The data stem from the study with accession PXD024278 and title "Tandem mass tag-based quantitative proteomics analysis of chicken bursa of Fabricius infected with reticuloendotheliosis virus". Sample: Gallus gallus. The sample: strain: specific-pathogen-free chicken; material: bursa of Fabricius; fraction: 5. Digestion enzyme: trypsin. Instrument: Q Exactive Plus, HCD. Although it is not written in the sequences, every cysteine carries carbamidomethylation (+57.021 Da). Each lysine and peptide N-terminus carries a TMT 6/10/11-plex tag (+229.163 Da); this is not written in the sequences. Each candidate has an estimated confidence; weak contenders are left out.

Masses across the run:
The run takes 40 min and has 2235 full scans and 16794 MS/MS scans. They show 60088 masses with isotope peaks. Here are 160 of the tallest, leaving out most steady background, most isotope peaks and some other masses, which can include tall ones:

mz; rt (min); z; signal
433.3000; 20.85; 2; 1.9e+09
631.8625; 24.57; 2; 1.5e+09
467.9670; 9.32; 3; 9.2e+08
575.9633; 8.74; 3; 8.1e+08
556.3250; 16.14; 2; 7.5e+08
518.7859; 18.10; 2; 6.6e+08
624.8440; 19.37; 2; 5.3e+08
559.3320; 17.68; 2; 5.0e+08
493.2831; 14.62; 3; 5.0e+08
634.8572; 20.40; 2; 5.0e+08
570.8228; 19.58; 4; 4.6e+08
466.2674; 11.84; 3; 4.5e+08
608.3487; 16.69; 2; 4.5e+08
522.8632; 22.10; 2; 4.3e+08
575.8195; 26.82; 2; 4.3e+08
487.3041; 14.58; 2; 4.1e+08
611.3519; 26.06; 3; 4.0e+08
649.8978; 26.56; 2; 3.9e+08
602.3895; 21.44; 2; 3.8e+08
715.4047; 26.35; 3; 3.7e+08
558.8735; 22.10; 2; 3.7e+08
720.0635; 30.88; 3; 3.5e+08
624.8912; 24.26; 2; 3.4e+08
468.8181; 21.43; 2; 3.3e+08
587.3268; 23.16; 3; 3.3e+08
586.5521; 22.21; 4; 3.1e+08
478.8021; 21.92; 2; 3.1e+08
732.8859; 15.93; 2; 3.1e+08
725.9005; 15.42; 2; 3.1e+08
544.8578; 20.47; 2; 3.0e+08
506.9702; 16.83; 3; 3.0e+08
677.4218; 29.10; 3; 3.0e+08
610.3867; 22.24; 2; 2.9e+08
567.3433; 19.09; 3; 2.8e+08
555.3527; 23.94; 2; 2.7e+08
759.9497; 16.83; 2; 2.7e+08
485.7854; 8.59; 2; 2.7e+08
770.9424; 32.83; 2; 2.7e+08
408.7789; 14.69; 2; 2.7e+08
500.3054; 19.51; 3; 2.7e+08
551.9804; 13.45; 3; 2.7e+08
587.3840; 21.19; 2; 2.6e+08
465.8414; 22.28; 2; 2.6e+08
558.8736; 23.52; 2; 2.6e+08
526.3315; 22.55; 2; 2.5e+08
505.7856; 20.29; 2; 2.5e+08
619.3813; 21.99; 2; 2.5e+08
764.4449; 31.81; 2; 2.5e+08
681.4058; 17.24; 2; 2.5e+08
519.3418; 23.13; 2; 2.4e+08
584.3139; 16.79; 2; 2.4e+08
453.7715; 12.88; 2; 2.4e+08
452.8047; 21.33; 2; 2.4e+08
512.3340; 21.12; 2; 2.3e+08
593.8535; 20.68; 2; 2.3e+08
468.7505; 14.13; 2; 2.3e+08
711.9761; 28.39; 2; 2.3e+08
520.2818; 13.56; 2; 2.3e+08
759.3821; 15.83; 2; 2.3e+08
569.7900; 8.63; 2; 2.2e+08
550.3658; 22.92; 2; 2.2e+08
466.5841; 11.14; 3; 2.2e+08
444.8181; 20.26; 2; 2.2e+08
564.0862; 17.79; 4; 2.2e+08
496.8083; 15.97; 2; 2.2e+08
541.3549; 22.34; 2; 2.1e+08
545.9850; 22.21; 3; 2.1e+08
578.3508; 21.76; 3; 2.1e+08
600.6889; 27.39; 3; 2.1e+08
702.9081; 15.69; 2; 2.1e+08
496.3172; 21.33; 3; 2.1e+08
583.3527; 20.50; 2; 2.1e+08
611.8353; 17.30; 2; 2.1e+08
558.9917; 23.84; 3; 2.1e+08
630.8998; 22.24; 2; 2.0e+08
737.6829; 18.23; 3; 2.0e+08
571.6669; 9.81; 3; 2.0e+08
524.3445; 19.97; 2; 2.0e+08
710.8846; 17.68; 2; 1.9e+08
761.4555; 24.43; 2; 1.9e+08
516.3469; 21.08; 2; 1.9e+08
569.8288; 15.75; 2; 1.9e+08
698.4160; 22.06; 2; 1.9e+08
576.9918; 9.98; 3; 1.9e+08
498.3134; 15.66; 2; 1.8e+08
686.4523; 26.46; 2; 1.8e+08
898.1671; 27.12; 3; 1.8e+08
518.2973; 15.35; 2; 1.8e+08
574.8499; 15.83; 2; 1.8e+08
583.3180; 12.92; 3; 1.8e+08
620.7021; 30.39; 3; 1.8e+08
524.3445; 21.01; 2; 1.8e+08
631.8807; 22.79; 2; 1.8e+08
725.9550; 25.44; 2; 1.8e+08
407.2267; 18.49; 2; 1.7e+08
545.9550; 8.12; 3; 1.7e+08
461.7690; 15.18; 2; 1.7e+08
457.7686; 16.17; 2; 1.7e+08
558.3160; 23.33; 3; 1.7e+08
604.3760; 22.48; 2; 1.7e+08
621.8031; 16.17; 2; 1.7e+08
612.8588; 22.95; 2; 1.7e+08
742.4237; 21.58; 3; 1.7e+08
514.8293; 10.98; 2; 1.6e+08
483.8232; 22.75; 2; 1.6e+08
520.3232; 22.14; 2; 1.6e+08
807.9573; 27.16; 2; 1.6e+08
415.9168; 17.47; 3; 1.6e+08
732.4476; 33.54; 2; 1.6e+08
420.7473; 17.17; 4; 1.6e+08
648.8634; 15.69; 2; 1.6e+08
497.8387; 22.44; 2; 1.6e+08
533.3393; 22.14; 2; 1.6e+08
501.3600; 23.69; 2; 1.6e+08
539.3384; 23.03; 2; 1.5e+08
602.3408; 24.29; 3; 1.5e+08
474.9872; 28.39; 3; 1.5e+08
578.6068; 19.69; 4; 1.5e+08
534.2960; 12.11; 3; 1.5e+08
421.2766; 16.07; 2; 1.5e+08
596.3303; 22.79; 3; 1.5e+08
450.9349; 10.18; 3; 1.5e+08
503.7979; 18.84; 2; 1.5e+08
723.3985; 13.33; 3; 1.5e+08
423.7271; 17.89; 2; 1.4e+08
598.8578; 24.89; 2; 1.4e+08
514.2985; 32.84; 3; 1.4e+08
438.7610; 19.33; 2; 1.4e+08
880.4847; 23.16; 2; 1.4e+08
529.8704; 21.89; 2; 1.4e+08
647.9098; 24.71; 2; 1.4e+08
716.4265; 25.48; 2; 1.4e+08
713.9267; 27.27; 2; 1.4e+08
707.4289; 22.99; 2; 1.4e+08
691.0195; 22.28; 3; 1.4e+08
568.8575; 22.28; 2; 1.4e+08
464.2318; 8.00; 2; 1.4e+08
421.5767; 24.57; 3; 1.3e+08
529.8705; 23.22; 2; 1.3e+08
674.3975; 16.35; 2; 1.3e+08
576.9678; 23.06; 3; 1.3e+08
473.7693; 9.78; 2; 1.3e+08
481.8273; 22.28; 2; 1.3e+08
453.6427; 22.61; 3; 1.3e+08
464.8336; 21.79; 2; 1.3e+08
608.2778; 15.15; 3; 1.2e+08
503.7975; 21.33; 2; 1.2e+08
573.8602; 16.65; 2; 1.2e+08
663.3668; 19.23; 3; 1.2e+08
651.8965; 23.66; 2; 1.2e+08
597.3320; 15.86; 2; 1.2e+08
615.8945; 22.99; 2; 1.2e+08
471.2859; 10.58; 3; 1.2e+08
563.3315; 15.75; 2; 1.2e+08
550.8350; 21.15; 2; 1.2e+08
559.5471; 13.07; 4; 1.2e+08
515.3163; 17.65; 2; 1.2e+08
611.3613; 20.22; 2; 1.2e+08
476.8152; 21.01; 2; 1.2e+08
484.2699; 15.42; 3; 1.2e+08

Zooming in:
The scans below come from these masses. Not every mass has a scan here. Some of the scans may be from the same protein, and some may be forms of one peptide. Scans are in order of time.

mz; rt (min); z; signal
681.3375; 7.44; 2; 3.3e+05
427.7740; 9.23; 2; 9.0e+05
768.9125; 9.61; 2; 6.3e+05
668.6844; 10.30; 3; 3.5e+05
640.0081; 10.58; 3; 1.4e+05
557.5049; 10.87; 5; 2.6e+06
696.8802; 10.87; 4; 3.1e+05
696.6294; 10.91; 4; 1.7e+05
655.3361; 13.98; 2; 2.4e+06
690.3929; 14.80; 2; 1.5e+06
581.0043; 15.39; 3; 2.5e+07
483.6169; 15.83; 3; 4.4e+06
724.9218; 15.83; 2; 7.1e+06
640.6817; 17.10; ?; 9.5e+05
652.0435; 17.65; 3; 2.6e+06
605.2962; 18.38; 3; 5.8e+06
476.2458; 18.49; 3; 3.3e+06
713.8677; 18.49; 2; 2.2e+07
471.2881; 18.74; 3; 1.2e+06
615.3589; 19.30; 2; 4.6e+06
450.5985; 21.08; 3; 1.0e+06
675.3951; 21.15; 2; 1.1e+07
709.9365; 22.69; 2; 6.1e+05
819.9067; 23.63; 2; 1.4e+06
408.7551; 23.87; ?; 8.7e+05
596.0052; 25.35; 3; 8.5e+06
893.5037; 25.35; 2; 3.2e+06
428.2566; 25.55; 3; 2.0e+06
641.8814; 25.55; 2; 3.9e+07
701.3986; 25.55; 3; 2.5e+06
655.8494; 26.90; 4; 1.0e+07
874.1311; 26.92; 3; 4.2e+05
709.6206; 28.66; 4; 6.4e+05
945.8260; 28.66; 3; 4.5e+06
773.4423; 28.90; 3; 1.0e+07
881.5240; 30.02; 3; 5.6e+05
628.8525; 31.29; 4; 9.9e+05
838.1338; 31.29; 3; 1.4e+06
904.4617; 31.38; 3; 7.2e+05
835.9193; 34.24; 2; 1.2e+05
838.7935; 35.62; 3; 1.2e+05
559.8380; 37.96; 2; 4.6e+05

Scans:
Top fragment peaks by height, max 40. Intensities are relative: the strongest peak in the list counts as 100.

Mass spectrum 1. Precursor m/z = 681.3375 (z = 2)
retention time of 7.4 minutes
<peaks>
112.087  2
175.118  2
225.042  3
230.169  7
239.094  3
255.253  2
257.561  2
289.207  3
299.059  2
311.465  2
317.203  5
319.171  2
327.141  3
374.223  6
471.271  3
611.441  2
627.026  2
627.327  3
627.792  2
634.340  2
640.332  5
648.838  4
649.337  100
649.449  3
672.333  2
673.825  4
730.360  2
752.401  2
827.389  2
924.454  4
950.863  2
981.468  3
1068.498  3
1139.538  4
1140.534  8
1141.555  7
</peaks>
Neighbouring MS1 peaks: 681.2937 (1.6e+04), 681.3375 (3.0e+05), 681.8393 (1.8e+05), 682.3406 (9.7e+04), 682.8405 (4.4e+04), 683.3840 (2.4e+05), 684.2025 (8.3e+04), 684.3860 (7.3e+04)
Likeliest peptide: SGPPPSSGM(+15.99)SGR
Confidence: fairly confident
Runners-up: none close
Assigned peaks: 649.337 [prec-CH4SO++], 230.169 [intact tag], 374.223 [b2], 317.203 [b1], 924.454 [y10-CH4SO], 289.207 [a1], 981.468 [y11-CH4SO], 471.271 [b3], 175.118 [y1], 112.087 [immonium R-NH3], 672.333 [prec-H2O++], 319.171 [y3], 752.401 [b6]

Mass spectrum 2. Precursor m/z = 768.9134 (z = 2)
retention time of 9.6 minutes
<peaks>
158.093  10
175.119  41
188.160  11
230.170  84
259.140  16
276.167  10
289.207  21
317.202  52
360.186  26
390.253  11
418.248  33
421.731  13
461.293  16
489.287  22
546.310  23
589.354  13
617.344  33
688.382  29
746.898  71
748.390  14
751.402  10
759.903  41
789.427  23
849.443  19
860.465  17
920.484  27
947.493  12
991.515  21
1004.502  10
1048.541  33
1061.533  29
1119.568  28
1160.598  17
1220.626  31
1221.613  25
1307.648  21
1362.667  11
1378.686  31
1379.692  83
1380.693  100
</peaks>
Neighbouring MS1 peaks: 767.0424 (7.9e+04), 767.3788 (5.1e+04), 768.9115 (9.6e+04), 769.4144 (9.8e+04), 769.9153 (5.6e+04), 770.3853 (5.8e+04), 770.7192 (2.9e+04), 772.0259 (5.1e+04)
Likeliest peptide: STAGAATASGGVTTR
Confidence: confident
Runners-up: none close
Assigned peaks: 230.170 [intact tag], 317.202 [b1], 759.903 [prec-H2O++], 175.119 [y1], 617.344 [b5], 1048.541 [y12], 418.248 [b2], 1220.626 [y14], 1061.533 [b11], 688.382 [b6], 1119.568 [y13], 920.484 [y10], 360.186 [y3-NH3], 546.310 [b4], 789.427 [b7], 489.287 [b3], 991.515 [y11], 289.207 [a1], 849.443 [y9], 1160.598 [b12], 860.465 [b8], 461.293 [a3], 259.140 [y2-NH3], 748.390 [y8], 589.354 [a5], 947.493 [b9], 390.253 [a2], 1004.502 [b10], 158.093 [y1-NH3], 276.167 [y2]

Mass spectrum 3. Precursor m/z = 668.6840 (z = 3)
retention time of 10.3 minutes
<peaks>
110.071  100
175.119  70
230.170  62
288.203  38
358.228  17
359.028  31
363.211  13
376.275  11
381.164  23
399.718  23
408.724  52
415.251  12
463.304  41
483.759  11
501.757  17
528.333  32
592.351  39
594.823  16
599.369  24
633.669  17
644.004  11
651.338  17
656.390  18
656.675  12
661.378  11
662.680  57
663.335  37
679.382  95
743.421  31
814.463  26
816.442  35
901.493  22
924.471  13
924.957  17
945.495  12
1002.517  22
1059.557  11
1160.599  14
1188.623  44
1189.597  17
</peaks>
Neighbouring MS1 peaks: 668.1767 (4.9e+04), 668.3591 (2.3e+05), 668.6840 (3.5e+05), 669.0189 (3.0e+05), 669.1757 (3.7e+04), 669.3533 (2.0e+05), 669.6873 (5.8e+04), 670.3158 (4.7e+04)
Likeliest peptide: QGLAGSASTGEHSEKS
Confidence: confident
Runners-up: none close
Assigned peaks: 110.071 [immonium H], 679.382 [y4], 230.170 [intact tag], 662.680 [prec-H2O+++], 408.724 [y5++], 1188.623 [b11], 463.304 [y2], 592.351 [y3], 663.335 [b12++], 816.442 [y5], 528.333 [b3], 743.421 [b6], 814.463 [b7], 599.369 [b4], 399.718 [y5-H2O++], 901.493 [b8], 1002.517 [y7], 656.390 [b5], 358.228 [b1], 501.757 [y7++], 415.251 [b2], 945.495 [y6], 661.378 [y4-H2O], 1059.557 [b10]

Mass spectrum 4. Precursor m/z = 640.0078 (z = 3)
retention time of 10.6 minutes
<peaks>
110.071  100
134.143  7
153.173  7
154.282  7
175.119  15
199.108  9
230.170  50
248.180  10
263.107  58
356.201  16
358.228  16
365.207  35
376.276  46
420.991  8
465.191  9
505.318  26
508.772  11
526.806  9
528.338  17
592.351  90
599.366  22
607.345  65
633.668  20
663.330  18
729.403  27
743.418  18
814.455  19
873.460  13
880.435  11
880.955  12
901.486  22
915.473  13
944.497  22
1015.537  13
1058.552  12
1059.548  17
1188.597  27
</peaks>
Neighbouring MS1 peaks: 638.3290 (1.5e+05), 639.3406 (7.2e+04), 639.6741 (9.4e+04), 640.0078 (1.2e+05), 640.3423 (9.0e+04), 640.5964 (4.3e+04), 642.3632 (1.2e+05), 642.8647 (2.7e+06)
Likeliest peptide: QGLAGSASTGEHSEK at M+1
Confidence: confident
Runners-up: none close
Assigned peaks: 110.071 [immonium H], 592.351 [y3], 230.170 [intact tag], 376.276 [y1], 365.207 [y4++], 729.403 [y4], 1188.597 [b11], 505.318 [y2], 901.486 [b8], 599.366 [b4], 633.668 [prec-H2O+++], 814.455 [b7], 743.418 [b6], 663.330 [b12++], 1059.548 [b10], 528.338 [b3], 358.228 [b1], 356.201 [y4-H2O++], 915.473 [y6], 508.772 [y7++]

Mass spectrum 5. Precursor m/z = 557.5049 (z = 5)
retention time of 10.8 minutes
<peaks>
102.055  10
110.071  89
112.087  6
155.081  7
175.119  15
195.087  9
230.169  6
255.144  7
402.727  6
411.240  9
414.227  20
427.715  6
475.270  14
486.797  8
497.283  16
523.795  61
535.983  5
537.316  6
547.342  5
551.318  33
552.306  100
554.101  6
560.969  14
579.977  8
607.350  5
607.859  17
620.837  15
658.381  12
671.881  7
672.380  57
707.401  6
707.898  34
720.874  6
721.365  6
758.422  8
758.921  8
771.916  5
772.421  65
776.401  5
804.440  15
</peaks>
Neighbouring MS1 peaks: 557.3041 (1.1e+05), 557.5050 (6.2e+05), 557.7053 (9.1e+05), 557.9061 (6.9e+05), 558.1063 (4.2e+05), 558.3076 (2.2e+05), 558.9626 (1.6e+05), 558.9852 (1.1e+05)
Likeliest peptide: KQQEELEAEHGPGAPARPPQR
Confidence: confident
Runners-up: none close
Assigned peaks: 552.306 [y11++], 110.071 [immonium H], 772.421 [b9++], 523.795 [y10++], 672.380 [b7++], 707.898 [b8++], 551.318 [b5++], 414.227 [y12+++], 607.859 [b6++], 497.283 [y4], 620.837 [y12++], 175.119 [y1], 804.440 [y7-NH3], 560.969 [b10+++], 475.270 [y9++], 102.055 [immonium E], 195.087 [internal-HG], 411.240 [y7++], 486.797 [b4++], 579.977 [b11+++], 155.081 [internal-GP], 230.169 [intact tag], 554.101 [prec-NH3^5], 720.874 [y14++], 112.087 [immonium R-NH3], 402.727 [y7-NH3++]

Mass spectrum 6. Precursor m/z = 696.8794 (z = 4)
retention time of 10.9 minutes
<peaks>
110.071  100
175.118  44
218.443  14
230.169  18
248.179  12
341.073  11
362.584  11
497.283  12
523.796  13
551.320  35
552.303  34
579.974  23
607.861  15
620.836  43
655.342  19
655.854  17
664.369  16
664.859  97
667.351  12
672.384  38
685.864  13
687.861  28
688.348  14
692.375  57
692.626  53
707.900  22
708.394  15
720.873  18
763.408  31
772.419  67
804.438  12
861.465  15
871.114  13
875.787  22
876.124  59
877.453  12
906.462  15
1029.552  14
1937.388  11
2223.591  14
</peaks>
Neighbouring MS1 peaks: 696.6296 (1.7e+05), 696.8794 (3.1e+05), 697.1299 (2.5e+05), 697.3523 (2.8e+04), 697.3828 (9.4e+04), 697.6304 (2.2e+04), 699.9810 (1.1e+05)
Likeliest peptide: KQQEELEAEHGPGAPARPPQR at M+1
Confidence: confident
Runners-up: none close
Assigned peaks: 110.071 [immonium H], 772.419 [b9++], 692.375 [prec-NH3++++], 692.626 [prec-NH3++++ isotope], 175.118 [y1], 620.836 [y12++], 672.384 [b7++], 551.320 [b5++], 552.303 [y11++], 763.408 [b9-H2O++], 579.974 [b11+++], 707.900 [b8++], 230.169 [intact tag], 720.873 [y14++], 607.861 [b6++], 906.462 [y17++], 1029.552 [y10-NH3], 523.796 [y10++], 804.438 [y7-NH3], 497.283 [y4]

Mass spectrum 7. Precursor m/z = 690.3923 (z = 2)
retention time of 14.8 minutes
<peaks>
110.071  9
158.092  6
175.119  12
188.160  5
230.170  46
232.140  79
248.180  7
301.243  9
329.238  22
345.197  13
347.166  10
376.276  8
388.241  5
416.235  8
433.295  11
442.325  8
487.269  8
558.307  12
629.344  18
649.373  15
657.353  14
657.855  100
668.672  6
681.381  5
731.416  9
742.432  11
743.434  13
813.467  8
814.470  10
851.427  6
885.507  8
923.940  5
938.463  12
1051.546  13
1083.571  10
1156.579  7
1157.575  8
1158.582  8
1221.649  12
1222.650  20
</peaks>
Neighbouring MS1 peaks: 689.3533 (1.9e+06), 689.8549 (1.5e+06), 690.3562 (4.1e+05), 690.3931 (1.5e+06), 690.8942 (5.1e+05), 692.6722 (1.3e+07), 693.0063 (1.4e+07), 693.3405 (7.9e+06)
Likeliest peptide: VISSDSEGK
Confidence: confident
Runners-up: none close
Assigned peaks: 230.170 [intact tag], 329.238 [b1], 649.373 [y4], 1051.546 [y8], 938.463 [y7], 433.295 [y2], 301.243 [a1], 731.416 [b5], 376.276 [y1], 442.325 [b2], 851.427 [y6], 681.381 [prec-H2O++]

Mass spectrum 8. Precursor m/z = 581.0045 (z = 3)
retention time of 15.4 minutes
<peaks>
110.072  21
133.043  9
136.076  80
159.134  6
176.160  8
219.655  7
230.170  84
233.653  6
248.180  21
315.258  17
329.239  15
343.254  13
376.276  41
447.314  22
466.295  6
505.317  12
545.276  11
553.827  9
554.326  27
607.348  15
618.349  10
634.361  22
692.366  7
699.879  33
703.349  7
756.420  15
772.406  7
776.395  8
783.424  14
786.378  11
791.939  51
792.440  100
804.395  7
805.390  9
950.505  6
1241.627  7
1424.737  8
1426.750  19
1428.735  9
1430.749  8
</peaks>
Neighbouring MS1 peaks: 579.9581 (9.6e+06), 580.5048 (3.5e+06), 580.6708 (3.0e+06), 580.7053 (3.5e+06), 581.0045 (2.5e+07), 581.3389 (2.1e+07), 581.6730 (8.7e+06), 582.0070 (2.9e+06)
Likeliest peptide: IYEKDEEK
Confidence: confident
Runners-up: none close
Assigned peaks: 230.170 [intact tag], 136.076 [immonium Y], 376.276 [y1], 699.879 [y7++], 554.326 [b5++], 634.361 [y3], 315.258 [a1], 343.254 [b1], 505.317 [y2], 618.349 [y6++], 553.827 [y5++]
Probably co-isolated: AEDTGTYYCAK [z=3] - 447.314 [y2], 545.276 [b3], 607.348 [y3], 703.349 [b5], 804.395 [b6]

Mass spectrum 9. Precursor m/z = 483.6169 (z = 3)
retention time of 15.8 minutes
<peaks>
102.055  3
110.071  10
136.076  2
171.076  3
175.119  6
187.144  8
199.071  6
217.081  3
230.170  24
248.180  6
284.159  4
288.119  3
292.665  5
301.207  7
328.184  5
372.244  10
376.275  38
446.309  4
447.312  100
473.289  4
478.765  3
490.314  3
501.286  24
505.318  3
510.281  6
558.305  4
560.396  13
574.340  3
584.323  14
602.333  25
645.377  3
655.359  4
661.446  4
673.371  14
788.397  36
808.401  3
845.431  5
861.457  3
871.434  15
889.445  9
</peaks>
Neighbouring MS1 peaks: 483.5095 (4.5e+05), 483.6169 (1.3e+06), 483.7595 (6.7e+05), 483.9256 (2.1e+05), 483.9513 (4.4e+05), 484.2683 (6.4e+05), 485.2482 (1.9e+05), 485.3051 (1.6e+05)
Likeliest peptide: AAETADTIAK
Confidence: confident
Runners-up: none close
Assigned peaks: 447.312 [y2], 376.275 [y1], 788.397 [b6], 602.333 [b4], 501.286 [b3], 230.170 [intact tag], 871.434 [b7-H2O], 673.371 [b5], 584.323 [b4-H2O], 560.396 [y3], 372.244 [b2], 889.445 [b7], 301.207 [b1], 199.071 [internal-DT-H2O], 655.359 [b5-H2O], 661.446 [y4], 473.289 [a3], 217.081 [internal-DT], 102.055 [immonium E], 288.119 [internal-TAD], 574.340 [a4], 645.377 [a5]

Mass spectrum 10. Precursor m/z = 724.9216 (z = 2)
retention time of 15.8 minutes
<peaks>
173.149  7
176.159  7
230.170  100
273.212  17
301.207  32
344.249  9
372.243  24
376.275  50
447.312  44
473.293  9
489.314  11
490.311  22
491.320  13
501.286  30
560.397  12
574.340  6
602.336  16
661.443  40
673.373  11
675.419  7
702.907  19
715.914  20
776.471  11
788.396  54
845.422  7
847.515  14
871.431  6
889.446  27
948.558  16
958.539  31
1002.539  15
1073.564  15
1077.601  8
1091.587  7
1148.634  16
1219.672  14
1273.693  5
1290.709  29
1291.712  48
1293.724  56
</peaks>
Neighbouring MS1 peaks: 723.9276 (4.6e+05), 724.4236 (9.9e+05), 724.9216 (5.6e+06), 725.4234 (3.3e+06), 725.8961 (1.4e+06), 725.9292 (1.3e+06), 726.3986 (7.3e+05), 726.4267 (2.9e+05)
The same neutral mass as scan 9, in a different charge state and at about the same time. Recurring here: scan 9's b4, b5, b6, b7, y1, y2, y3 and y4.
Likeliest peptide: AAETADTIAK
Confidence: confident
Runners-up: none close
Assigned peaks: 230.170 [intact tag], 788.396 [b6], 376.275 [y1], 447.312 [y2], 661.443 [y4], 301.207 [b1], 501.286 [b3], 889.446 [b7], 372.243 [b2], 715.914 [prec-H2O++], 273.212 [a1], 602.336 [b4], 948.558 [y7], 1148.634 [y9], 1073.564 [b9], 1002.539 [b8], 847.515 [y6], 560.397 [y3], 673.373 [b5], 776.471 [y5], 473.293 [a3], 344.249 [a2], 1077.601 [y8], 871.431 [b7-H2O], 574.340 [a4]

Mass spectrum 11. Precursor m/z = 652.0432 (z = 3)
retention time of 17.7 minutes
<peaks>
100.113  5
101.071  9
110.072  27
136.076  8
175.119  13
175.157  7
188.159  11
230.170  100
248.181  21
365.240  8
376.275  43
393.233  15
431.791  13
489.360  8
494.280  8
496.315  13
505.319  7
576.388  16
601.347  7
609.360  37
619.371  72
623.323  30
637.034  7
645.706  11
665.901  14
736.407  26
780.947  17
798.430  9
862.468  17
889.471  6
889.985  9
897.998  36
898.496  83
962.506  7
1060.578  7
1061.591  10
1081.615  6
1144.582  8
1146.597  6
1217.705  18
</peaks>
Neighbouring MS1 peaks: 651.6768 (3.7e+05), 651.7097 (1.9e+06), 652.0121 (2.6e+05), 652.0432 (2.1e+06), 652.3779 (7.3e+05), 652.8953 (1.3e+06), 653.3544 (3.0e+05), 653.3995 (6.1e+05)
Likeliest peptide: YTELPEEKEK at M+1
Confidence: confident
Runners-up: none close
Assigned peaks: 230.170 [intact tag], 376.275 [y1], 609.360 [y6++], 623.323 [b3], 736.407 [b4], 1217.705 [y6], 780.947 [y9++], 393.233 [b1], 665.901 [y7++], 496.315 [y4++], 431.791 [y3++], 645.706 [prec-H2O+++], 494.280 [b2], 136.076 [immonium Y], 365.240 [a1], 505.319 [y2], 962.506 [b6]

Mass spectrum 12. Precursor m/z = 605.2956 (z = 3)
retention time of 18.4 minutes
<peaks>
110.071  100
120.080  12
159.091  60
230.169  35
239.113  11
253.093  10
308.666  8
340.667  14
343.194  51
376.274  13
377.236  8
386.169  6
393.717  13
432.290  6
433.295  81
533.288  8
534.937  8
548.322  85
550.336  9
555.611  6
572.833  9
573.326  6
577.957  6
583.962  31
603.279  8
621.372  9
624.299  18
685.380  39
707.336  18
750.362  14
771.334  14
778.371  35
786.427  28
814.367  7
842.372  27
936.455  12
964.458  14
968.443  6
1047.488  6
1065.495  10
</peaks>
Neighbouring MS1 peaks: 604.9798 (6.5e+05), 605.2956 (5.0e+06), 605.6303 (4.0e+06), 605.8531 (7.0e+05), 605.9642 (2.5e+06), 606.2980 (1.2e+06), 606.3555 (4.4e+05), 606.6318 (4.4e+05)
Likeliest peptide: FSCM(+15.99)AWTHDGK
Confidence: confident
Runners-up: none close
Assigned peaks: 110.071 [immonium H], 548.322 [y3], 433.295 [y2], 159.091 [immonium W], 343.194 [y4++], 685.380 [y4], 230.169 [intact tag], 778.371 [b5-CH4SO], 583.962 [prec-CH4SO+++], 786.427 [y5], 842.372 [b5], 707.336 [b4-CH4SO], 624.299 [b3], 771.334 [b4], 393.717 [y5++], 376.274 [y1], 120.080 [immonium F], 239.113 [internal-TH], 253.093 [internal-HD], 1065.495 [b7-CH4SO], 377.236 [b1]

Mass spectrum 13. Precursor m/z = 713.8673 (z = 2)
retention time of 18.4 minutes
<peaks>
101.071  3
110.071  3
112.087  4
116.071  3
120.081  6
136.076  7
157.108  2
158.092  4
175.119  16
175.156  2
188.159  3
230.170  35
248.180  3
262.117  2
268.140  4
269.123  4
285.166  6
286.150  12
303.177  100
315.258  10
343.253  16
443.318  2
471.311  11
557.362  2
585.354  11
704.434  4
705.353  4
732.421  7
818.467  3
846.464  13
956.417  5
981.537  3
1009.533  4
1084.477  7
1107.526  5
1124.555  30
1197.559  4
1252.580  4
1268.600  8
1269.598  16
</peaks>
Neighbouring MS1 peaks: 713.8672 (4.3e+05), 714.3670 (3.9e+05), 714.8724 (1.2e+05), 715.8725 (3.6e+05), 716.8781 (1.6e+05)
Likeliest peptide: LQNFNYDQR
Confidence: confident
Runners-up: none close
Assigned peaks: 303.177 [y2], 230.170 [intact tag], 1124.555 [b7], 175.119 [y1], 343.253 [b1], 846.464 [b5], 286.150 [y2-NH3], 585.354 [b3], 471.311 [b2], 315.258 [a1], 732.421 [b4], 1084.477 [y8], 136.076 [immonium Y], 120.081 [immonium F], 285.166 [y2-H2O], 1107.526 [b7-NH3], 956.417 [y7], 705.353 [prec-NH3++], 1009.533 [b6], 112.087 [immonium R-NH3], 158.092 [y1-NH3], 981.537 [a6], 101.071 [immonium Q], 818.467 [a5], 157.108 [y1-H2O], 262.117 [internal-NF], 557.362 [a3], 443.318 [a2]

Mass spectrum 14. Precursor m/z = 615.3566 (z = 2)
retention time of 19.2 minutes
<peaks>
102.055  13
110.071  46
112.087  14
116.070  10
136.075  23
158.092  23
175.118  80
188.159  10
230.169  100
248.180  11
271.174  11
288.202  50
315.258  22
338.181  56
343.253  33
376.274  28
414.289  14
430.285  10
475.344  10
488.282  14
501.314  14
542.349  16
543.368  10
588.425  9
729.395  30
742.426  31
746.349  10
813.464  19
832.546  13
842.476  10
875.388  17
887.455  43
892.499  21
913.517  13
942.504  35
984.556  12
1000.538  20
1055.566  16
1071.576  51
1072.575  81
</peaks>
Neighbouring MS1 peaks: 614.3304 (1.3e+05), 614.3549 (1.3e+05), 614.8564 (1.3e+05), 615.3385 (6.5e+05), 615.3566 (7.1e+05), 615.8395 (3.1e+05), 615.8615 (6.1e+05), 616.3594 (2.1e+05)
Likeliest peptide: IEQELAAAR
Confidence: confident
Runners-up: none close
Assigned peaks: 230.169 [intact tag], 175.118 [y1], 887.455 [y8], 343.253 [b1], 729.395 [b4], 158.092 [y1-NH3], 315.258 [a1], 501.314 [y5], 112.087 [immonium R-NH3], 102.055 [immonium E], 913.517 [b6], 984.556 [b7], 842.476 [b5]

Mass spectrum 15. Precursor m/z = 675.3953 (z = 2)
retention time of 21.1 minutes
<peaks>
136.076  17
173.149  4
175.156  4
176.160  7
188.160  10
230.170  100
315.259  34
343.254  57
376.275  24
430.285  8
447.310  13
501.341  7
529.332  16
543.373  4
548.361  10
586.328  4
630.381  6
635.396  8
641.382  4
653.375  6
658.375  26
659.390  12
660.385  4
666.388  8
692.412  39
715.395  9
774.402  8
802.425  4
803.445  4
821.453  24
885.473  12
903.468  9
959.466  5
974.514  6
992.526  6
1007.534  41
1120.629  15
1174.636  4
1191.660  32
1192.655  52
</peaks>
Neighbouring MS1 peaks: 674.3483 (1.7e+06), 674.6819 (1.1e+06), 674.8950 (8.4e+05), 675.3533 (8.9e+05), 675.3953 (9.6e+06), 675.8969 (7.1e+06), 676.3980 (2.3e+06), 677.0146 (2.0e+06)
Likeliest peptide: LWEGSTAK
Confidence: confident
Runners-up: none close
Assigned peaks: 230.170 [intact tag], 343.254 [b1], 1007.534 [y7], 692.412 [y5], 315.259 [a1], 658.375 [b3], 376.275 [y1], 821.453 [y6], 529.332 [b2], 447.310 [y2], 885.473 [b6-H2O], 548.361 [y3], 903.468 [b6], 715.395 [b4], 666.388 [prec-H2O++], 635.396 [y4], 430.285 [y2-NH3], 501.341 [a2], 630.381 [a3], 974.514 [b7], 803.445 [y6-H2O], 802.425 [b5]

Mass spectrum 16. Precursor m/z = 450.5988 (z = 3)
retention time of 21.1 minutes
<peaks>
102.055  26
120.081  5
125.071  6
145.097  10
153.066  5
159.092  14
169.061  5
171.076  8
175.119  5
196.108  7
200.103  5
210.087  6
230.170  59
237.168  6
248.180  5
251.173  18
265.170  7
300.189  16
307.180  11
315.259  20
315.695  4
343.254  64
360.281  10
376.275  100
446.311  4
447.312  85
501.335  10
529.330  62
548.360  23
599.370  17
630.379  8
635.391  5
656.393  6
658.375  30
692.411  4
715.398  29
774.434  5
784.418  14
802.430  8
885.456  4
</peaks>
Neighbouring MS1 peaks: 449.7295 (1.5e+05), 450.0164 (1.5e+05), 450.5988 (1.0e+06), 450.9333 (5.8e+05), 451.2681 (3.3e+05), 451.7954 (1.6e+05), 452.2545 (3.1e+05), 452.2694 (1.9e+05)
The same neutral mass as scan 15, in a different charge state and at about the same time. Recurring here: scan 15's b3, b4, b5, y1, y2, y3, y4 and y5.
Likeliest peptide: LWEGSTAK
Confidence: confident
Runners-up: none close
Assigned peaks: 376.275 [y1], 447.312 [y2], 343.254 [b1], 529.330 [b2], 230.170 [intact tag], 658.375 [b3], 715.398 [b4], 102.055 [immonium E], 548.360 [y3], 315.259 [a1], 159.092 [immonium W], 784.418 [b5-H2O], 501.335 [a2], 802.430 [b5], 630.379 [a3], 774.434 [a5], 635.391 [y4], 692.411 [y5]

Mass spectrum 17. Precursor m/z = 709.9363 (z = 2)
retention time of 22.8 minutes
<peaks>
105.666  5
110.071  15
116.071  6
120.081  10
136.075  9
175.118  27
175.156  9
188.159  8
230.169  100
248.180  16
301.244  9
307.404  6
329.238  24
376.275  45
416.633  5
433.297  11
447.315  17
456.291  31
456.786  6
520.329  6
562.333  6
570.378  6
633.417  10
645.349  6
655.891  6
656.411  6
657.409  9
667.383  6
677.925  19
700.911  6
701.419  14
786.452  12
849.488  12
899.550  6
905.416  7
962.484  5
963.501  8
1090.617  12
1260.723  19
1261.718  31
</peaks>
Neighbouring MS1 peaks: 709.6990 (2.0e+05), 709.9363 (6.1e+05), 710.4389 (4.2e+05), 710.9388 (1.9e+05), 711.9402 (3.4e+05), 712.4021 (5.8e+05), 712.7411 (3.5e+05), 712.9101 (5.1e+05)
Likeliest peptide: VQISELSGK
Confidence: confident
Runners-up: none close
Assigned peaks: 230.169 [intact tag], 376.275 [y1], 329.238 [b1], 701.419 [prec-NH3++], 1090.617 [y8], 849.488 [y6], 786.452 [b5], 433.297 [y2], 633.417 [y4], 301.244 [a1], 657.409 [b4], 570.378 [b3], 899.550 [b6], 520.329 [y3]

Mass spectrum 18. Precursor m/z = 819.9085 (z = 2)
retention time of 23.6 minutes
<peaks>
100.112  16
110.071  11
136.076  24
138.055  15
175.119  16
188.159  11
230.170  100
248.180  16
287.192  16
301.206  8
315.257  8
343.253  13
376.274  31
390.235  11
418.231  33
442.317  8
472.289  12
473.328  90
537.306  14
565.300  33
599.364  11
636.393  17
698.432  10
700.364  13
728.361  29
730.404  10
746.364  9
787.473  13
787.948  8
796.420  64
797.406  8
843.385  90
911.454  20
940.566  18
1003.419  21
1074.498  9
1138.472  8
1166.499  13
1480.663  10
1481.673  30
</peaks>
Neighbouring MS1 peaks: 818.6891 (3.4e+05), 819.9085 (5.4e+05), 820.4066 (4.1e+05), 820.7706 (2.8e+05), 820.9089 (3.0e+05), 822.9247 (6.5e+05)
Likeliest peptide: GMFYN(+0.98)CYPK
Confidence: confident
Runners-up: none close
Assigned peaks: 230.170 [intact tag], 473.328 [y2], 843.385 [b5], 796.420 [y4], 565.300 [b3], 418.231 [b2], 376.274 [y1], 728.361 [b4], 136.076 [immonium Y], 1003.419 [b6], 911.454 [y5], 636.393 [y3], 287.192 [b1], 537.306 [a3], 700.364 [a4], 390.235 [a2], 1074.498 [y6]

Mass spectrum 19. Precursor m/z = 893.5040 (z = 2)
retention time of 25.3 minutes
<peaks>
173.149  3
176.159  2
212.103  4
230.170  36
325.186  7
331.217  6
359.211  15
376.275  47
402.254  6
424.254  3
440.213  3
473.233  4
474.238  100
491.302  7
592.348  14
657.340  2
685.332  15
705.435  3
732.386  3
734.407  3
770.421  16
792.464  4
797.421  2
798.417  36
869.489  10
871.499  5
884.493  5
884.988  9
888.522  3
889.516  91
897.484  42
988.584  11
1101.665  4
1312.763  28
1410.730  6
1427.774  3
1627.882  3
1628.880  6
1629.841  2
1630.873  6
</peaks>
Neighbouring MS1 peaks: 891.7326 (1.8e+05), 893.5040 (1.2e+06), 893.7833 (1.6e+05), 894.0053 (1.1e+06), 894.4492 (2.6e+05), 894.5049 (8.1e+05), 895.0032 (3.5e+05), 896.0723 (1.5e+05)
Likeliest peptide: EDPNLVPSITDK
Confidence: confident
Runners-up: none close
Assigned peaks: 474.238 [b2], 889.516 [y6], 376.275 [y1], 897.484 [b6], 798.417 [b5], 230.170 [intact tag], 1312.763 [y10], 770.421 [a5], 685.332 [b4], 359.211 [b1], 592.348 [y3], 988.584 [y7], 869.489 [a6], 884.988 [prec-NH3++], 491.302 [y2], 325.186 [internal-PNL], 331.217 [a1], 1410.730 [b11], 871.499 [y6-H2O], 884.493 [prec-H2O++], 212.103 [internal-PN], 1101.665 [y8], 792.464 [y5], 705.435 [y4], 424.254 [internal-PNLV], 440.213 [internal-DPNL], 657.340 [a4]

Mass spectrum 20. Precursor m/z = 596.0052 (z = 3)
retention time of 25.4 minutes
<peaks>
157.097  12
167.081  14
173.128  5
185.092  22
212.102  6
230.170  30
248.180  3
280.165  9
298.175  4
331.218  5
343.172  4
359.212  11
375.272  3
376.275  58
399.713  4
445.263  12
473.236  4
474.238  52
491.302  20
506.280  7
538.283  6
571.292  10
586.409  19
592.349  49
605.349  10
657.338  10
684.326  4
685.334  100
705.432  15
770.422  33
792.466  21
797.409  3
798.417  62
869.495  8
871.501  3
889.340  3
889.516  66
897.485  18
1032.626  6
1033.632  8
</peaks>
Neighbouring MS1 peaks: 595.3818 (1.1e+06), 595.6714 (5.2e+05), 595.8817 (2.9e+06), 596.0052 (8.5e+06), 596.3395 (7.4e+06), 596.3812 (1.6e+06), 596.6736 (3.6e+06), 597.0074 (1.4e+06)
The same neutral mass as scan 19, in a different charge state and at about the same time. Recurring here: scan 19's b5, b6, y1, y2, y3, y4, y5 and y6.
Likeliest peptide: EDPNLVPSITDK
Confidence: confident
Runners-up: none close
Assigned peaks: 685.334 [b4], 889.516 [y6], 798.417 [b5], 376.275 [y1], 474.238 [b2], 592.349 [y3], 770.422 [a5], 230.170 [intact tag], 185.092 [internal-PS], 792.466 [y5], 491.302 [y2], 897.485 [b6], 705.432 [y4], 167.081 [internal-PS-H2O], 445.263 [y6++], 157.097 [internal-PS-CO], 359.212 [b1], 571.292 [b3], 657.338 [a4], 280.165 [internal-PSI-H2O], 869.495 [a6], 212.102 [internal-PN], 331.218 [a1], 298.175 [internal-PSI], 871.501 [y6-H2O]

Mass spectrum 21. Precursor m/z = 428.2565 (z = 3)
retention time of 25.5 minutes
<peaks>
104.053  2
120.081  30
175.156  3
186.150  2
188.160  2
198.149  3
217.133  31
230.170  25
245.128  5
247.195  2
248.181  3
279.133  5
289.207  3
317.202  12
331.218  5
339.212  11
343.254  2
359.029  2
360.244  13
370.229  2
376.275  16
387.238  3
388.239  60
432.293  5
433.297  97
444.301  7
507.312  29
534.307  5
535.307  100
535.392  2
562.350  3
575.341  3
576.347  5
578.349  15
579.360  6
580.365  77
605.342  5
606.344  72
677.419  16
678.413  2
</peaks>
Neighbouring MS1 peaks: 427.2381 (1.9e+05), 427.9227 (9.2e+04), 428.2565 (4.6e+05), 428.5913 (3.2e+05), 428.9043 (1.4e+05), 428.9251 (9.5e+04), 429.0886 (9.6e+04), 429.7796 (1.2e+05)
Likeliest peptide: SAFAPFGK
Confidence: confident
Runners-up: none close
Assigned peaks: 535.307 [b3], 433.297 [y2], 580.365 [y3], 606.344 [b4], 388.239 [b2], 217.133 [internal-PF-CO], 120.081 [immonium F], 507.312 [a3], 230.170 [intact tag], 376.275 [y1], 677.419 [y4], 578.349 [a4], 360.244 [a2], 317.202 [b1], 339.212 [y4++], 245.128 [internal-PF], 562.350 [y3-H2O], 289.207 [a1], 370.229 [b2-H2O]

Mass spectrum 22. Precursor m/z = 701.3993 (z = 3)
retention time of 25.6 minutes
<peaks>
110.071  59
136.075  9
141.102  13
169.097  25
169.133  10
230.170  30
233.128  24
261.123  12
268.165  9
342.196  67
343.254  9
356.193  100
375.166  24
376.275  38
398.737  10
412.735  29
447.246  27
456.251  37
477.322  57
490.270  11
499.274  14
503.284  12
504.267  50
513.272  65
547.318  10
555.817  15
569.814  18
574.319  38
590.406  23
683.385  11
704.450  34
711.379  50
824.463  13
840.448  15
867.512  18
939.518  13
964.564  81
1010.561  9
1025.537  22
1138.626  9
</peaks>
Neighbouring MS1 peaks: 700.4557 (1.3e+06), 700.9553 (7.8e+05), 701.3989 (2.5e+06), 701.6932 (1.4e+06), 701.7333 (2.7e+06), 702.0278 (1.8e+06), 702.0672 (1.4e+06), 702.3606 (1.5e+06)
Likeliest peptide: LCAHISNIPYNITK
Confidence: confident
Runners-up: none close
Assigned peaks: 356.193 [b4++], 964.564 [y6], 513.272 [b7++], 110.071 [immonium H], 477.322 [y2], 711.379 [b4], 504.267 [b7-H2O++], 376.275 [y1], 574.319 [b3], 456.251 [b6++], 704.450 [y4], 230.170 [intact tag], 412.735 [b5++], 447.246 [b6-H2O++], 375.166 [internal-PYN], 233.128 [internal-PY-CO], 590.406 [y3], 1025.537 [b7], 867.512 [y5], 569.814 [b8++], 824.463 [b5], 261.123 [internal-PY], 503.284 [b2], 683.385 [a4], 1138.626 [b8], 343.254 [b1], 136.075 [immonium Y]

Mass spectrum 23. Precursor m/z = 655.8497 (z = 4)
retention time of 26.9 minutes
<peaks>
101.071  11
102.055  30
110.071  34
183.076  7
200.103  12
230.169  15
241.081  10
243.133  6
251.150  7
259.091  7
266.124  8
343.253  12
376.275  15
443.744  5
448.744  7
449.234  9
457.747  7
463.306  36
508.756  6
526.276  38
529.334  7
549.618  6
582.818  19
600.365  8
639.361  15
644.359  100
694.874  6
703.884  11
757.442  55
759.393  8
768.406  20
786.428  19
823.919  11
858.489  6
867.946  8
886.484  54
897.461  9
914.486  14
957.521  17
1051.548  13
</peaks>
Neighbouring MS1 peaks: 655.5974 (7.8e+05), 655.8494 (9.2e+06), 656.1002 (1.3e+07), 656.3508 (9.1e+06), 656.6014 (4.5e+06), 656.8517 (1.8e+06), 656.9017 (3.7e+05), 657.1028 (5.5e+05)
Likeliest peptide: LWDLEAQEEILHQEGHSK
Confidence: confident
Runners-up: none close
Assigned peaks: 644.359 [b3], 757.442 [b4], 886.484 [b5], 526.276 [y7++], 463.306 [y2], 110.071 [immonium H], 102.055 [immonium E], 768.406 [y11++], 786.428 [y5], 582.818 [y8++], 957.521 [b6], 639.361 [y9++], 376.275 [y1], 230.169 [intact tag], 914.486 [y6], 1051.548 [y7], 200.103 [internal-AQ], 343.253 [b1], 101.071 [immonium Q], 823.919 [y12-NH3++], 703.884 [y10++], 241.081 [internal-EE-H2O], 897.461 [y6-NH3], 449.234 [y6-NH3++], 266.124 [internal-HQ], 600.365 [y3], 867.946 [y13++], 759.393 [y11-H2O++], 529.334 [b2], 448.744 [y6-H2O++], 259.091 [internal-EE], 457.747 [y6++], 251.150 [internal-LH], 694.874 [y10-H2O++], 243.133 [internal-LE], 858.489 [a5]

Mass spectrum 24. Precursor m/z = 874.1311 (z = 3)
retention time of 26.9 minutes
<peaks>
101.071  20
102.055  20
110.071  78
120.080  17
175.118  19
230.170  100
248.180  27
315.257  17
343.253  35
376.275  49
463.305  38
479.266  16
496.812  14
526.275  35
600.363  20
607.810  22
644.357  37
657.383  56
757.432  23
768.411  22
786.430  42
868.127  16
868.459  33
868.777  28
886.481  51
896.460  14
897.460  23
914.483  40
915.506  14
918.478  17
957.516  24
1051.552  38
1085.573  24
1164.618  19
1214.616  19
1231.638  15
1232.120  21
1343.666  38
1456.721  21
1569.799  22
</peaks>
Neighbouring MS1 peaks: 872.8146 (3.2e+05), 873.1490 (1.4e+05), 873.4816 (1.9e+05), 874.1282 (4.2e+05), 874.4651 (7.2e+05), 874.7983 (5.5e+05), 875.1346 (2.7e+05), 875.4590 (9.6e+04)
Same neutral mass as scan 23, at another charge and at about the same time. Recurring here: scan 23's y1, y2, y3, y5, y6, y7, y7++ and y11++.
Likeliest peptide: LWDLEAQEEILHQEGHSK
Confidence: confident
Runners-up: none close
Assigned peaks: 230.170 [intact tag], 110.071 [immonium H], 657.383 [y4], 886.481 [b5], 376.275 [y1], 786.430 [y5], 914.483 [y6], 463.305 [y2], 1343.666 [b9], 1051.552 [y7], 644.357 [b3], 526.275 [y7++], 343.253 [b1], 868.459 [prec-NH3+++], 957.516 [b6], 1085.573 [b7], 757.432 [b4], 897.460 [y6-NH3], 768.411 [y11++], 1456.721 [b10], 101.071 [immonium Q], 102.055 [immonium E], 600.363 [y3], 1214.616 [b8], 1164.618 [y8], 315.257 [a1], 868.127 [prec-H2O+++], 896.460 [y6-H2O]

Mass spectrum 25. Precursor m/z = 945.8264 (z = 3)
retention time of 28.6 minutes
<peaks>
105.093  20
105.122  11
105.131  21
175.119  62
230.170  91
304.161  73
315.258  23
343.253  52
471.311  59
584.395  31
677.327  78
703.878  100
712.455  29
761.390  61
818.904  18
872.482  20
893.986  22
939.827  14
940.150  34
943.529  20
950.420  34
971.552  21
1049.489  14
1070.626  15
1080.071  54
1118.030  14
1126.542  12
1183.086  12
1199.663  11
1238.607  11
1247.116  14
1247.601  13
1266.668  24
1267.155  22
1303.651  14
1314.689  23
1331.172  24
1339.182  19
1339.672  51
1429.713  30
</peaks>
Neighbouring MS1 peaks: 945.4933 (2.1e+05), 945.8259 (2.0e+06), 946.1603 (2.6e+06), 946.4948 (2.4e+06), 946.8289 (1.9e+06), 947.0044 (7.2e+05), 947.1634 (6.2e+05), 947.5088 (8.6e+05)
Likeliest peptide: LQIQCVVEDDKVGTDMLEER
Confidence: confident
Runners-up: none close
Assigned peaks: 703.878 [y10++], 230.170 [intact tag], 677.327 [y5], 304.161 [y2], 175.119 [y1], 761.390 [y11++], 471.311 [b2], 1080.071 [b15++], 343.253 [b1], 940.150 [prec-NH3+++], 950.420 [y8], 584.395 [b3], 1429.713 [b10], 712.455 [b4], 1331.172 [b19++], 1314.689 [b9], 315.258 [a1], 893.986 [b11++], 971.552 [b6], 943.529 [b12++], 872.482 [b5], 818.904 [y12++], 1070.626 [b7], 939.827 [prec-H2O+++], 1049.489 [y9], 1247.116 [y19++], 1118.030 [y17-NH3++], 1183.086 [y18++], 1126.542 [y17++], 1199.663 [b8]

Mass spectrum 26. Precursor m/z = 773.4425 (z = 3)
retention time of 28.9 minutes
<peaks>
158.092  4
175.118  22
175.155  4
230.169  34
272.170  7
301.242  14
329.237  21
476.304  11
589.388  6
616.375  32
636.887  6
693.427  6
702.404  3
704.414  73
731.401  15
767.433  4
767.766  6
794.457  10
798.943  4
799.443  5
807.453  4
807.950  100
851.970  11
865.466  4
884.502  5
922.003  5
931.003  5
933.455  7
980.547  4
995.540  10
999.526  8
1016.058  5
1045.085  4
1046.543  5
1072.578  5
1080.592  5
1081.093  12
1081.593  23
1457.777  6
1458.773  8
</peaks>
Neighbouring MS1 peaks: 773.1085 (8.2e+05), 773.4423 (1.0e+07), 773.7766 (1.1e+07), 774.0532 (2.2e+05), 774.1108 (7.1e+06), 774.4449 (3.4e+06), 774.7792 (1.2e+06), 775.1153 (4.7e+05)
Likeliest peptide: VFLDPNKLSDDGTVALR
Confidence: confident
Runners-up: none close
Assigned peaks: 807.950 [y13++], 704.414 [b4], 230.169 [intact tag], 616.375 [y6], 175.118 [y1], 329.237 [b1], 731.401 [y7], 301.242 [a1], 476.304 [b2], 851.970 [b11++], 794.457 [b10++], 995.540 [y16++], 933.455 [y9], 693.427 [b8++], 589.388 [b3], 767.766 [prec-NH3+++], 636.887 [b7++], 931.003 [b13++], 922.003 [y15++], 1046.543 [y10], 799.443 [y13-NH3++], 1016.058 [b15++], 884.502 [internal-PNKLSD], 980.547 [b14++], 158.092 [y1-NH3], 767.433 [prec-H2O+++], 798.943 [y13-H2O++], 865.466 [y14++], 702.404 [y11++]

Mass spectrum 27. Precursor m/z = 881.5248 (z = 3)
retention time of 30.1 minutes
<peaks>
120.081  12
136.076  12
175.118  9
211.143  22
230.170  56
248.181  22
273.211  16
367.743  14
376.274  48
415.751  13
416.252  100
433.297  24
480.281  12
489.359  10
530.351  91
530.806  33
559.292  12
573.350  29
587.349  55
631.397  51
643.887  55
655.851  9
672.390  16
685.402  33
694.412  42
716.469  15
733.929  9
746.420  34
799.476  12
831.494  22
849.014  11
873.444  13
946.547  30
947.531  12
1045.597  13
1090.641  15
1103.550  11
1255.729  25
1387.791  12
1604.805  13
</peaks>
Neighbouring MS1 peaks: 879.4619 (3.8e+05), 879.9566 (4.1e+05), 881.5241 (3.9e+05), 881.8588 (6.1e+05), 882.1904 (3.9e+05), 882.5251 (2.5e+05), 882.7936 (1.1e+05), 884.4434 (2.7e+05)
Likeliest peptide: KEN(+0.98)QTILTPLVSLDTPGK
Confidence: confident
Runners-up: none close
Assigned peaks: 416.252 [b3++], 530.351 [y3], 230.170 [intact tag], 587.349 [b6++], 643.887 [b7++], 631.397 [y4], 376.274 [y1], 694.412 [b8++], 746.420 [y5], 685.402 [b8-H2O++], 530.806 [b5++], 946.547 [y7], 1255.729 [y10], 433.297 [y2], 831.494 [b3], 211.143 [internal-PL], 716.469 [b2], 1045.597 [y8], 799.476 [b10++], 480.281 [b4++], 849.014 [b11++], 733.929 [b9-H2O++]

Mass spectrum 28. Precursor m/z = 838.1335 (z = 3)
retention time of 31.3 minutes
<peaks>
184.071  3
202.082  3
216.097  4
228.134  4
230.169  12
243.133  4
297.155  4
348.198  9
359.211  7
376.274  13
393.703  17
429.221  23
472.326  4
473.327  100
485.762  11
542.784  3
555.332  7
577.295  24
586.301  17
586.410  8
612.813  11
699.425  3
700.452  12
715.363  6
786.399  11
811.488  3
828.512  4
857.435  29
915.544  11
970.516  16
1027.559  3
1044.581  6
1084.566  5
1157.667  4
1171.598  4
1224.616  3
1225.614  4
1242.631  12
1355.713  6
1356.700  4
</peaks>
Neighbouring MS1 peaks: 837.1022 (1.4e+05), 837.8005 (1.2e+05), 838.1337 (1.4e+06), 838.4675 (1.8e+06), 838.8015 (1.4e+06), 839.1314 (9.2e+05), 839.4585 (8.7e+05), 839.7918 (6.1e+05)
Likeliest peptide: EPVCAALNSAILESQNLPK
Confidence: confident
Runners-up: none close
Assigned peaks: 473.327 [y2], 857.435 [b6], 970.516 [b7], 376.274 [y1], 700.452 [y4], 230.169 [intact tag], 1242.631 [b10], 786.399 [b5], 915.544 [y6], 586.410 [y3], 359.211 [b1], 555.332 [b3], 1044.581 [y7], 715.363 [b4], 1355.713 [b11], 1084.566 [b8], 1157.667 [y8], 216.097 [internal-SQ], 228.134 [internal-LN], 243.133 [internal-LE], 828.512 [y5], 1171.598 [b9], 1225.614 [b10-NH3], 184.071 [internal-NS-H2O], 811.488 [y5-NH3], 202.082 [internal-NS], 1224.616 [b10-H2O], 1027.559 [y7-NH3]

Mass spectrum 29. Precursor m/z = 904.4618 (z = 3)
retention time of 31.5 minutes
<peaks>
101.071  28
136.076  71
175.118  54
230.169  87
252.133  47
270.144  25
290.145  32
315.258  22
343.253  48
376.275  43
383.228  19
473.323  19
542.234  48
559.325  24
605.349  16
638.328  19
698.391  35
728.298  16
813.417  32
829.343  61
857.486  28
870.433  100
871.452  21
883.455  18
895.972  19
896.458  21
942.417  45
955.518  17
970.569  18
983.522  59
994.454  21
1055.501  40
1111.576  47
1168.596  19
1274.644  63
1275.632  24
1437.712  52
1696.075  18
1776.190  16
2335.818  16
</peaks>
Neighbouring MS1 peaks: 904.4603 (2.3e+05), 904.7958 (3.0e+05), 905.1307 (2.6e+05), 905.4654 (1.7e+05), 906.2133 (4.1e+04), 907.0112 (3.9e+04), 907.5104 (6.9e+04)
Likeliest peptide: LPEEDGIQYPATLLLTADHDDR
Confidence: confident
Runners-up: none close
Assigned peaks: 870.433 [b6], 230.169 [intact tag], 136.076 [immonium Y], 1274.644 [b9], 829.343 [y7], 983.522 [b7], 175.118 [y1], 1437.712 [y13], 542.234 [y4], 343.253 [b1], 252.133 [internal-PAT-H2O], 1111.576 [b8], 942.417 [y8], 1055.501 [y9], 698.391 [b4], 813.417 [b5], 290.145 [y2], 101.071 [immonium Q], 270.144 [internal-PAT], 315.258 [a1], 1168.596 [y10], 383.228 [internal-PATL], 728.298 [y6]

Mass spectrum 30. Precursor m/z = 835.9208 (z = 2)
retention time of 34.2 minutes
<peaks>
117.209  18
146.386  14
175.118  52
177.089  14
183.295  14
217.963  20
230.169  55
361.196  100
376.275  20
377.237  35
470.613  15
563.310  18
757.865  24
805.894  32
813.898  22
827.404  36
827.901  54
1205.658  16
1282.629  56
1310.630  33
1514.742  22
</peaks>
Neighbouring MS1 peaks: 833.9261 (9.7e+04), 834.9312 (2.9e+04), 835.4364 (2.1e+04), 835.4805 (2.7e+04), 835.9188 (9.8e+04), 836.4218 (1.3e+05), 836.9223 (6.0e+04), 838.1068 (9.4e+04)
Likeliest peptide: unidentified

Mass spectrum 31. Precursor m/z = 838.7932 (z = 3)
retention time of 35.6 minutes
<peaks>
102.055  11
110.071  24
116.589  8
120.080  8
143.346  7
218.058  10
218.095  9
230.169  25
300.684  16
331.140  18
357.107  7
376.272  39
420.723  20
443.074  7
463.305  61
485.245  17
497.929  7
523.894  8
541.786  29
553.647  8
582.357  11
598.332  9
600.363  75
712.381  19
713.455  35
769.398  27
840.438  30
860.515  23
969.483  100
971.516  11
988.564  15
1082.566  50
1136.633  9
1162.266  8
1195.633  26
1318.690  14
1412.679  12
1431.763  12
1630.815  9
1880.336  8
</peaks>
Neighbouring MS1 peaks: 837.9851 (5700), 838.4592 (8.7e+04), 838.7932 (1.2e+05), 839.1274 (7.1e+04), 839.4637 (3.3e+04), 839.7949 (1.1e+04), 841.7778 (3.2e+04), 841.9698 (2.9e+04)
Likeliest peptide: ATFYGAEILCGLQFLHSK at M+1
Confidence: confident
Runners-up: none close
Assigned peaks: 969.483 [b7], 600.363 [y3], 463.305 [y2], 1082.566 [b8], 376.272 [y1], 713.455 [y4], 840.438 [b6], 769.398 [b5], 1195.633 [b9], 230.169 [intact tag], 110.071 [immonium H], 860.515 [y5], 712.381 [b4], 331.140 [internal-LCG], 485.245 [internal-FLHS], 300.684 [y3++], 988.564 [y6], 1318.690 [y9], 1412.679 [b11], 1431.763 [y10], 582.357 [y3-H2O], 102.055 [immonium E], 218.058 [internal-CG], 120.080 [immonium F]

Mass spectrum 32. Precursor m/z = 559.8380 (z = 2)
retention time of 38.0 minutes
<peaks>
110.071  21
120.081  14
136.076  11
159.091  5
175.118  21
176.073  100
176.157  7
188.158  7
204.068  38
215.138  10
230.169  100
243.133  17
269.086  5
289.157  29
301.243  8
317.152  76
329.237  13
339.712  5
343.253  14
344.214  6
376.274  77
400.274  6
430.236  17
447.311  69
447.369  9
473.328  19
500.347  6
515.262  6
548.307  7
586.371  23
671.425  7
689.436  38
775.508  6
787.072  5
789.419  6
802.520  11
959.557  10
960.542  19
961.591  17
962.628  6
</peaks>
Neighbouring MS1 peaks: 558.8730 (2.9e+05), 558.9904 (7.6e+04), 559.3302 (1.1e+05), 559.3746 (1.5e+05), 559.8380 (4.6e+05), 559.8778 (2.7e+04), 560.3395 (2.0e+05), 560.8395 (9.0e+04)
Likeliest peptide: unidentified

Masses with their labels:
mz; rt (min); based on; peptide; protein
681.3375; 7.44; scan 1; SGPPPSSGM(+15.99)SGR; SWAN ribonucleoprotein (Q6XD56)
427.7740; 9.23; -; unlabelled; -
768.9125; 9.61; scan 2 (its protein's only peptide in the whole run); STAGAATASGGVTTR; Uncharacterized protein (A0A8V0X3C9) (rests on one peptide)
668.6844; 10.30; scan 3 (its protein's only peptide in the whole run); QGLAGSASTGEHSEKS; ARHGEF12 (rests on one peptide)
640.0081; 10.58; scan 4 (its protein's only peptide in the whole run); QGLAGSASTGEHSEK at M+1; ARHGEF12 (rests on one peptide)
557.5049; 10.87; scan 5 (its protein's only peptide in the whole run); KQQEELEAEHGPGAPARPPQR; BYSL (rests on one peptide)
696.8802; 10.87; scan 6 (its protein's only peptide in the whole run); KQQEELEAEHGPGAPARPPQR at M+1; BYSL (rests on one peptide)
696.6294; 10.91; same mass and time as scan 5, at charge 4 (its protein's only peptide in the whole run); KQQEELEAEHGPGAPARPPQR; BYSL (rests on one peptide)
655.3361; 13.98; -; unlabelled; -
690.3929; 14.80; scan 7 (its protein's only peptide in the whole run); VISSDSEGK; DPH7 (rests on one peptide)
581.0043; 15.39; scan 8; IYEKDEEK; GLOD4
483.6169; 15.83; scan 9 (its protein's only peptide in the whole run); AAETADTIAK; REEP5 (rests on one peptide)
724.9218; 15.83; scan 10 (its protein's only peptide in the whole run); AAETADTIAK; REEP5 (rests on one peptide)
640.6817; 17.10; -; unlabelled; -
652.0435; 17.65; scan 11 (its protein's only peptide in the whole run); YTELPEEKEK at M+1; ARHGEF12 (rests on one peptide)
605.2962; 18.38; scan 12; FSCM(+15.99)AWTHDGK; PREP
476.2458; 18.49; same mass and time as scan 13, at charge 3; LQNFNYDQR; SWAN ribonucleoprotein (Q6XD56)
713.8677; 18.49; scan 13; LQNFNYDQR; SWAN ribonucleoprotein (Q6XD56)
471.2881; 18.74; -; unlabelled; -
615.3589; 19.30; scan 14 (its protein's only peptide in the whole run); IEQELAAAR; CHMP4B (rests on one peptide)
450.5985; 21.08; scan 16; LWEGSTAK; PRKCD
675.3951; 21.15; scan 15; LWEGSTAK; PRKCD
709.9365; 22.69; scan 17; VQISELSGK; SOGA1
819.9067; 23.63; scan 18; GMFYN(+0.98)CYPK; PREP
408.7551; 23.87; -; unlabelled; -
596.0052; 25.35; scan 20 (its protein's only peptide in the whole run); EDPNLVPSITDK; COX5B (rests on one peptide)
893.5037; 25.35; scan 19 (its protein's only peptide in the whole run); EDPNLVPSITDK; COX5B (rests on one peptide)
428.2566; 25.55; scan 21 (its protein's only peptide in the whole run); SAFAPFGK; TIAL1 (rests on one peptide)
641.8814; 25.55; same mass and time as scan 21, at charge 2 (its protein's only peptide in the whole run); SAFAPFGK; TIAL1 (rests on one peptide)
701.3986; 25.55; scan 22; LCAHISNIPYNITK; SWAN ribonucleoprotein (Q6XD56)
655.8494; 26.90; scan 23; LWDLEAQEEILHQEGHSK; PRPF4
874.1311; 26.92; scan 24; LWDLEAQEEILHQEGHSK; PRPF4
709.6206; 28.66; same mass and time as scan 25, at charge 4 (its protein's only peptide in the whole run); LQIQCVVEDDKVGTDMLEER; EEF1B2 (rests on one peptide)
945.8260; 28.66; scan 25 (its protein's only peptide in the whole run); LQIQCVVEDDKVGTDMLEER; EEF1B2 (rests on one peptide)
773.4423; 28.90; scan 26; VFLDPNKLSDDGTVALR; PREP
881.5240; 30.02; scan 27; KEN(+0.98)QTILTPLVSLDTPGK; GLOD4
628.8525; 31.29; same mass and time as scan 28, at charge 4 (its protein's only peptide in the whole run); EPVCAALNSAILESQNLPK; RANBP10 (rests on one peptide)
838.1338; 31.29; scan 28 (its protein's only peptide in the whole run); EPVCAALNSAILESQNLPK; RANBP10 (rests on one peptide)
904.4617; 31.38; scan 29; LPEEDGIQYPATLLLTADHDDR; PREP
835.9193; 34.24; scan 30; unlabelled; -
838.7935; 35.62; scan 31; ATFYGAEILCGLQFLHSK at M+1; PRKCD
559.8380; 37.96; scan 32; unlabelled; -

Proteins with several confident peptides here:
- Scans 1, 13 and 22: 3 peptides of SWAN ribonucleoprotein (Q6XD56). These scans cover residues 105-116, 522-530 and 545-558 of its 887 residues.
- Scans 3, 4 and 11: 3 peptides of Rho guanine nucleotide exchange factor 12 (ARHGEF12, A0A8V1A4M4). These scans cover residues 993-1002 and 1575-1590 of its 1590 residues.
- Scans 8 and 27: 2 peptides of Glyoxalase domain-containing protein 4 (GLOD4, A0A8V1AKQ0). These scans cover residues 175-182 and 232-249 of its 310 residues.
- Scans 12, 18, 26 and 29: 4 peptides of Prolyl endopeptidase (PREP, A0A8V0YJW4). These scans cover residues 164-180, 225-244 and 674-695 of its 762 residues.
- Scans 15, 16 and 31: 2 peptides of Protein kinase C delta type (PRKCD, F1P3G1). These scans cover residues 334-341 and 458-475 of its 699 residues.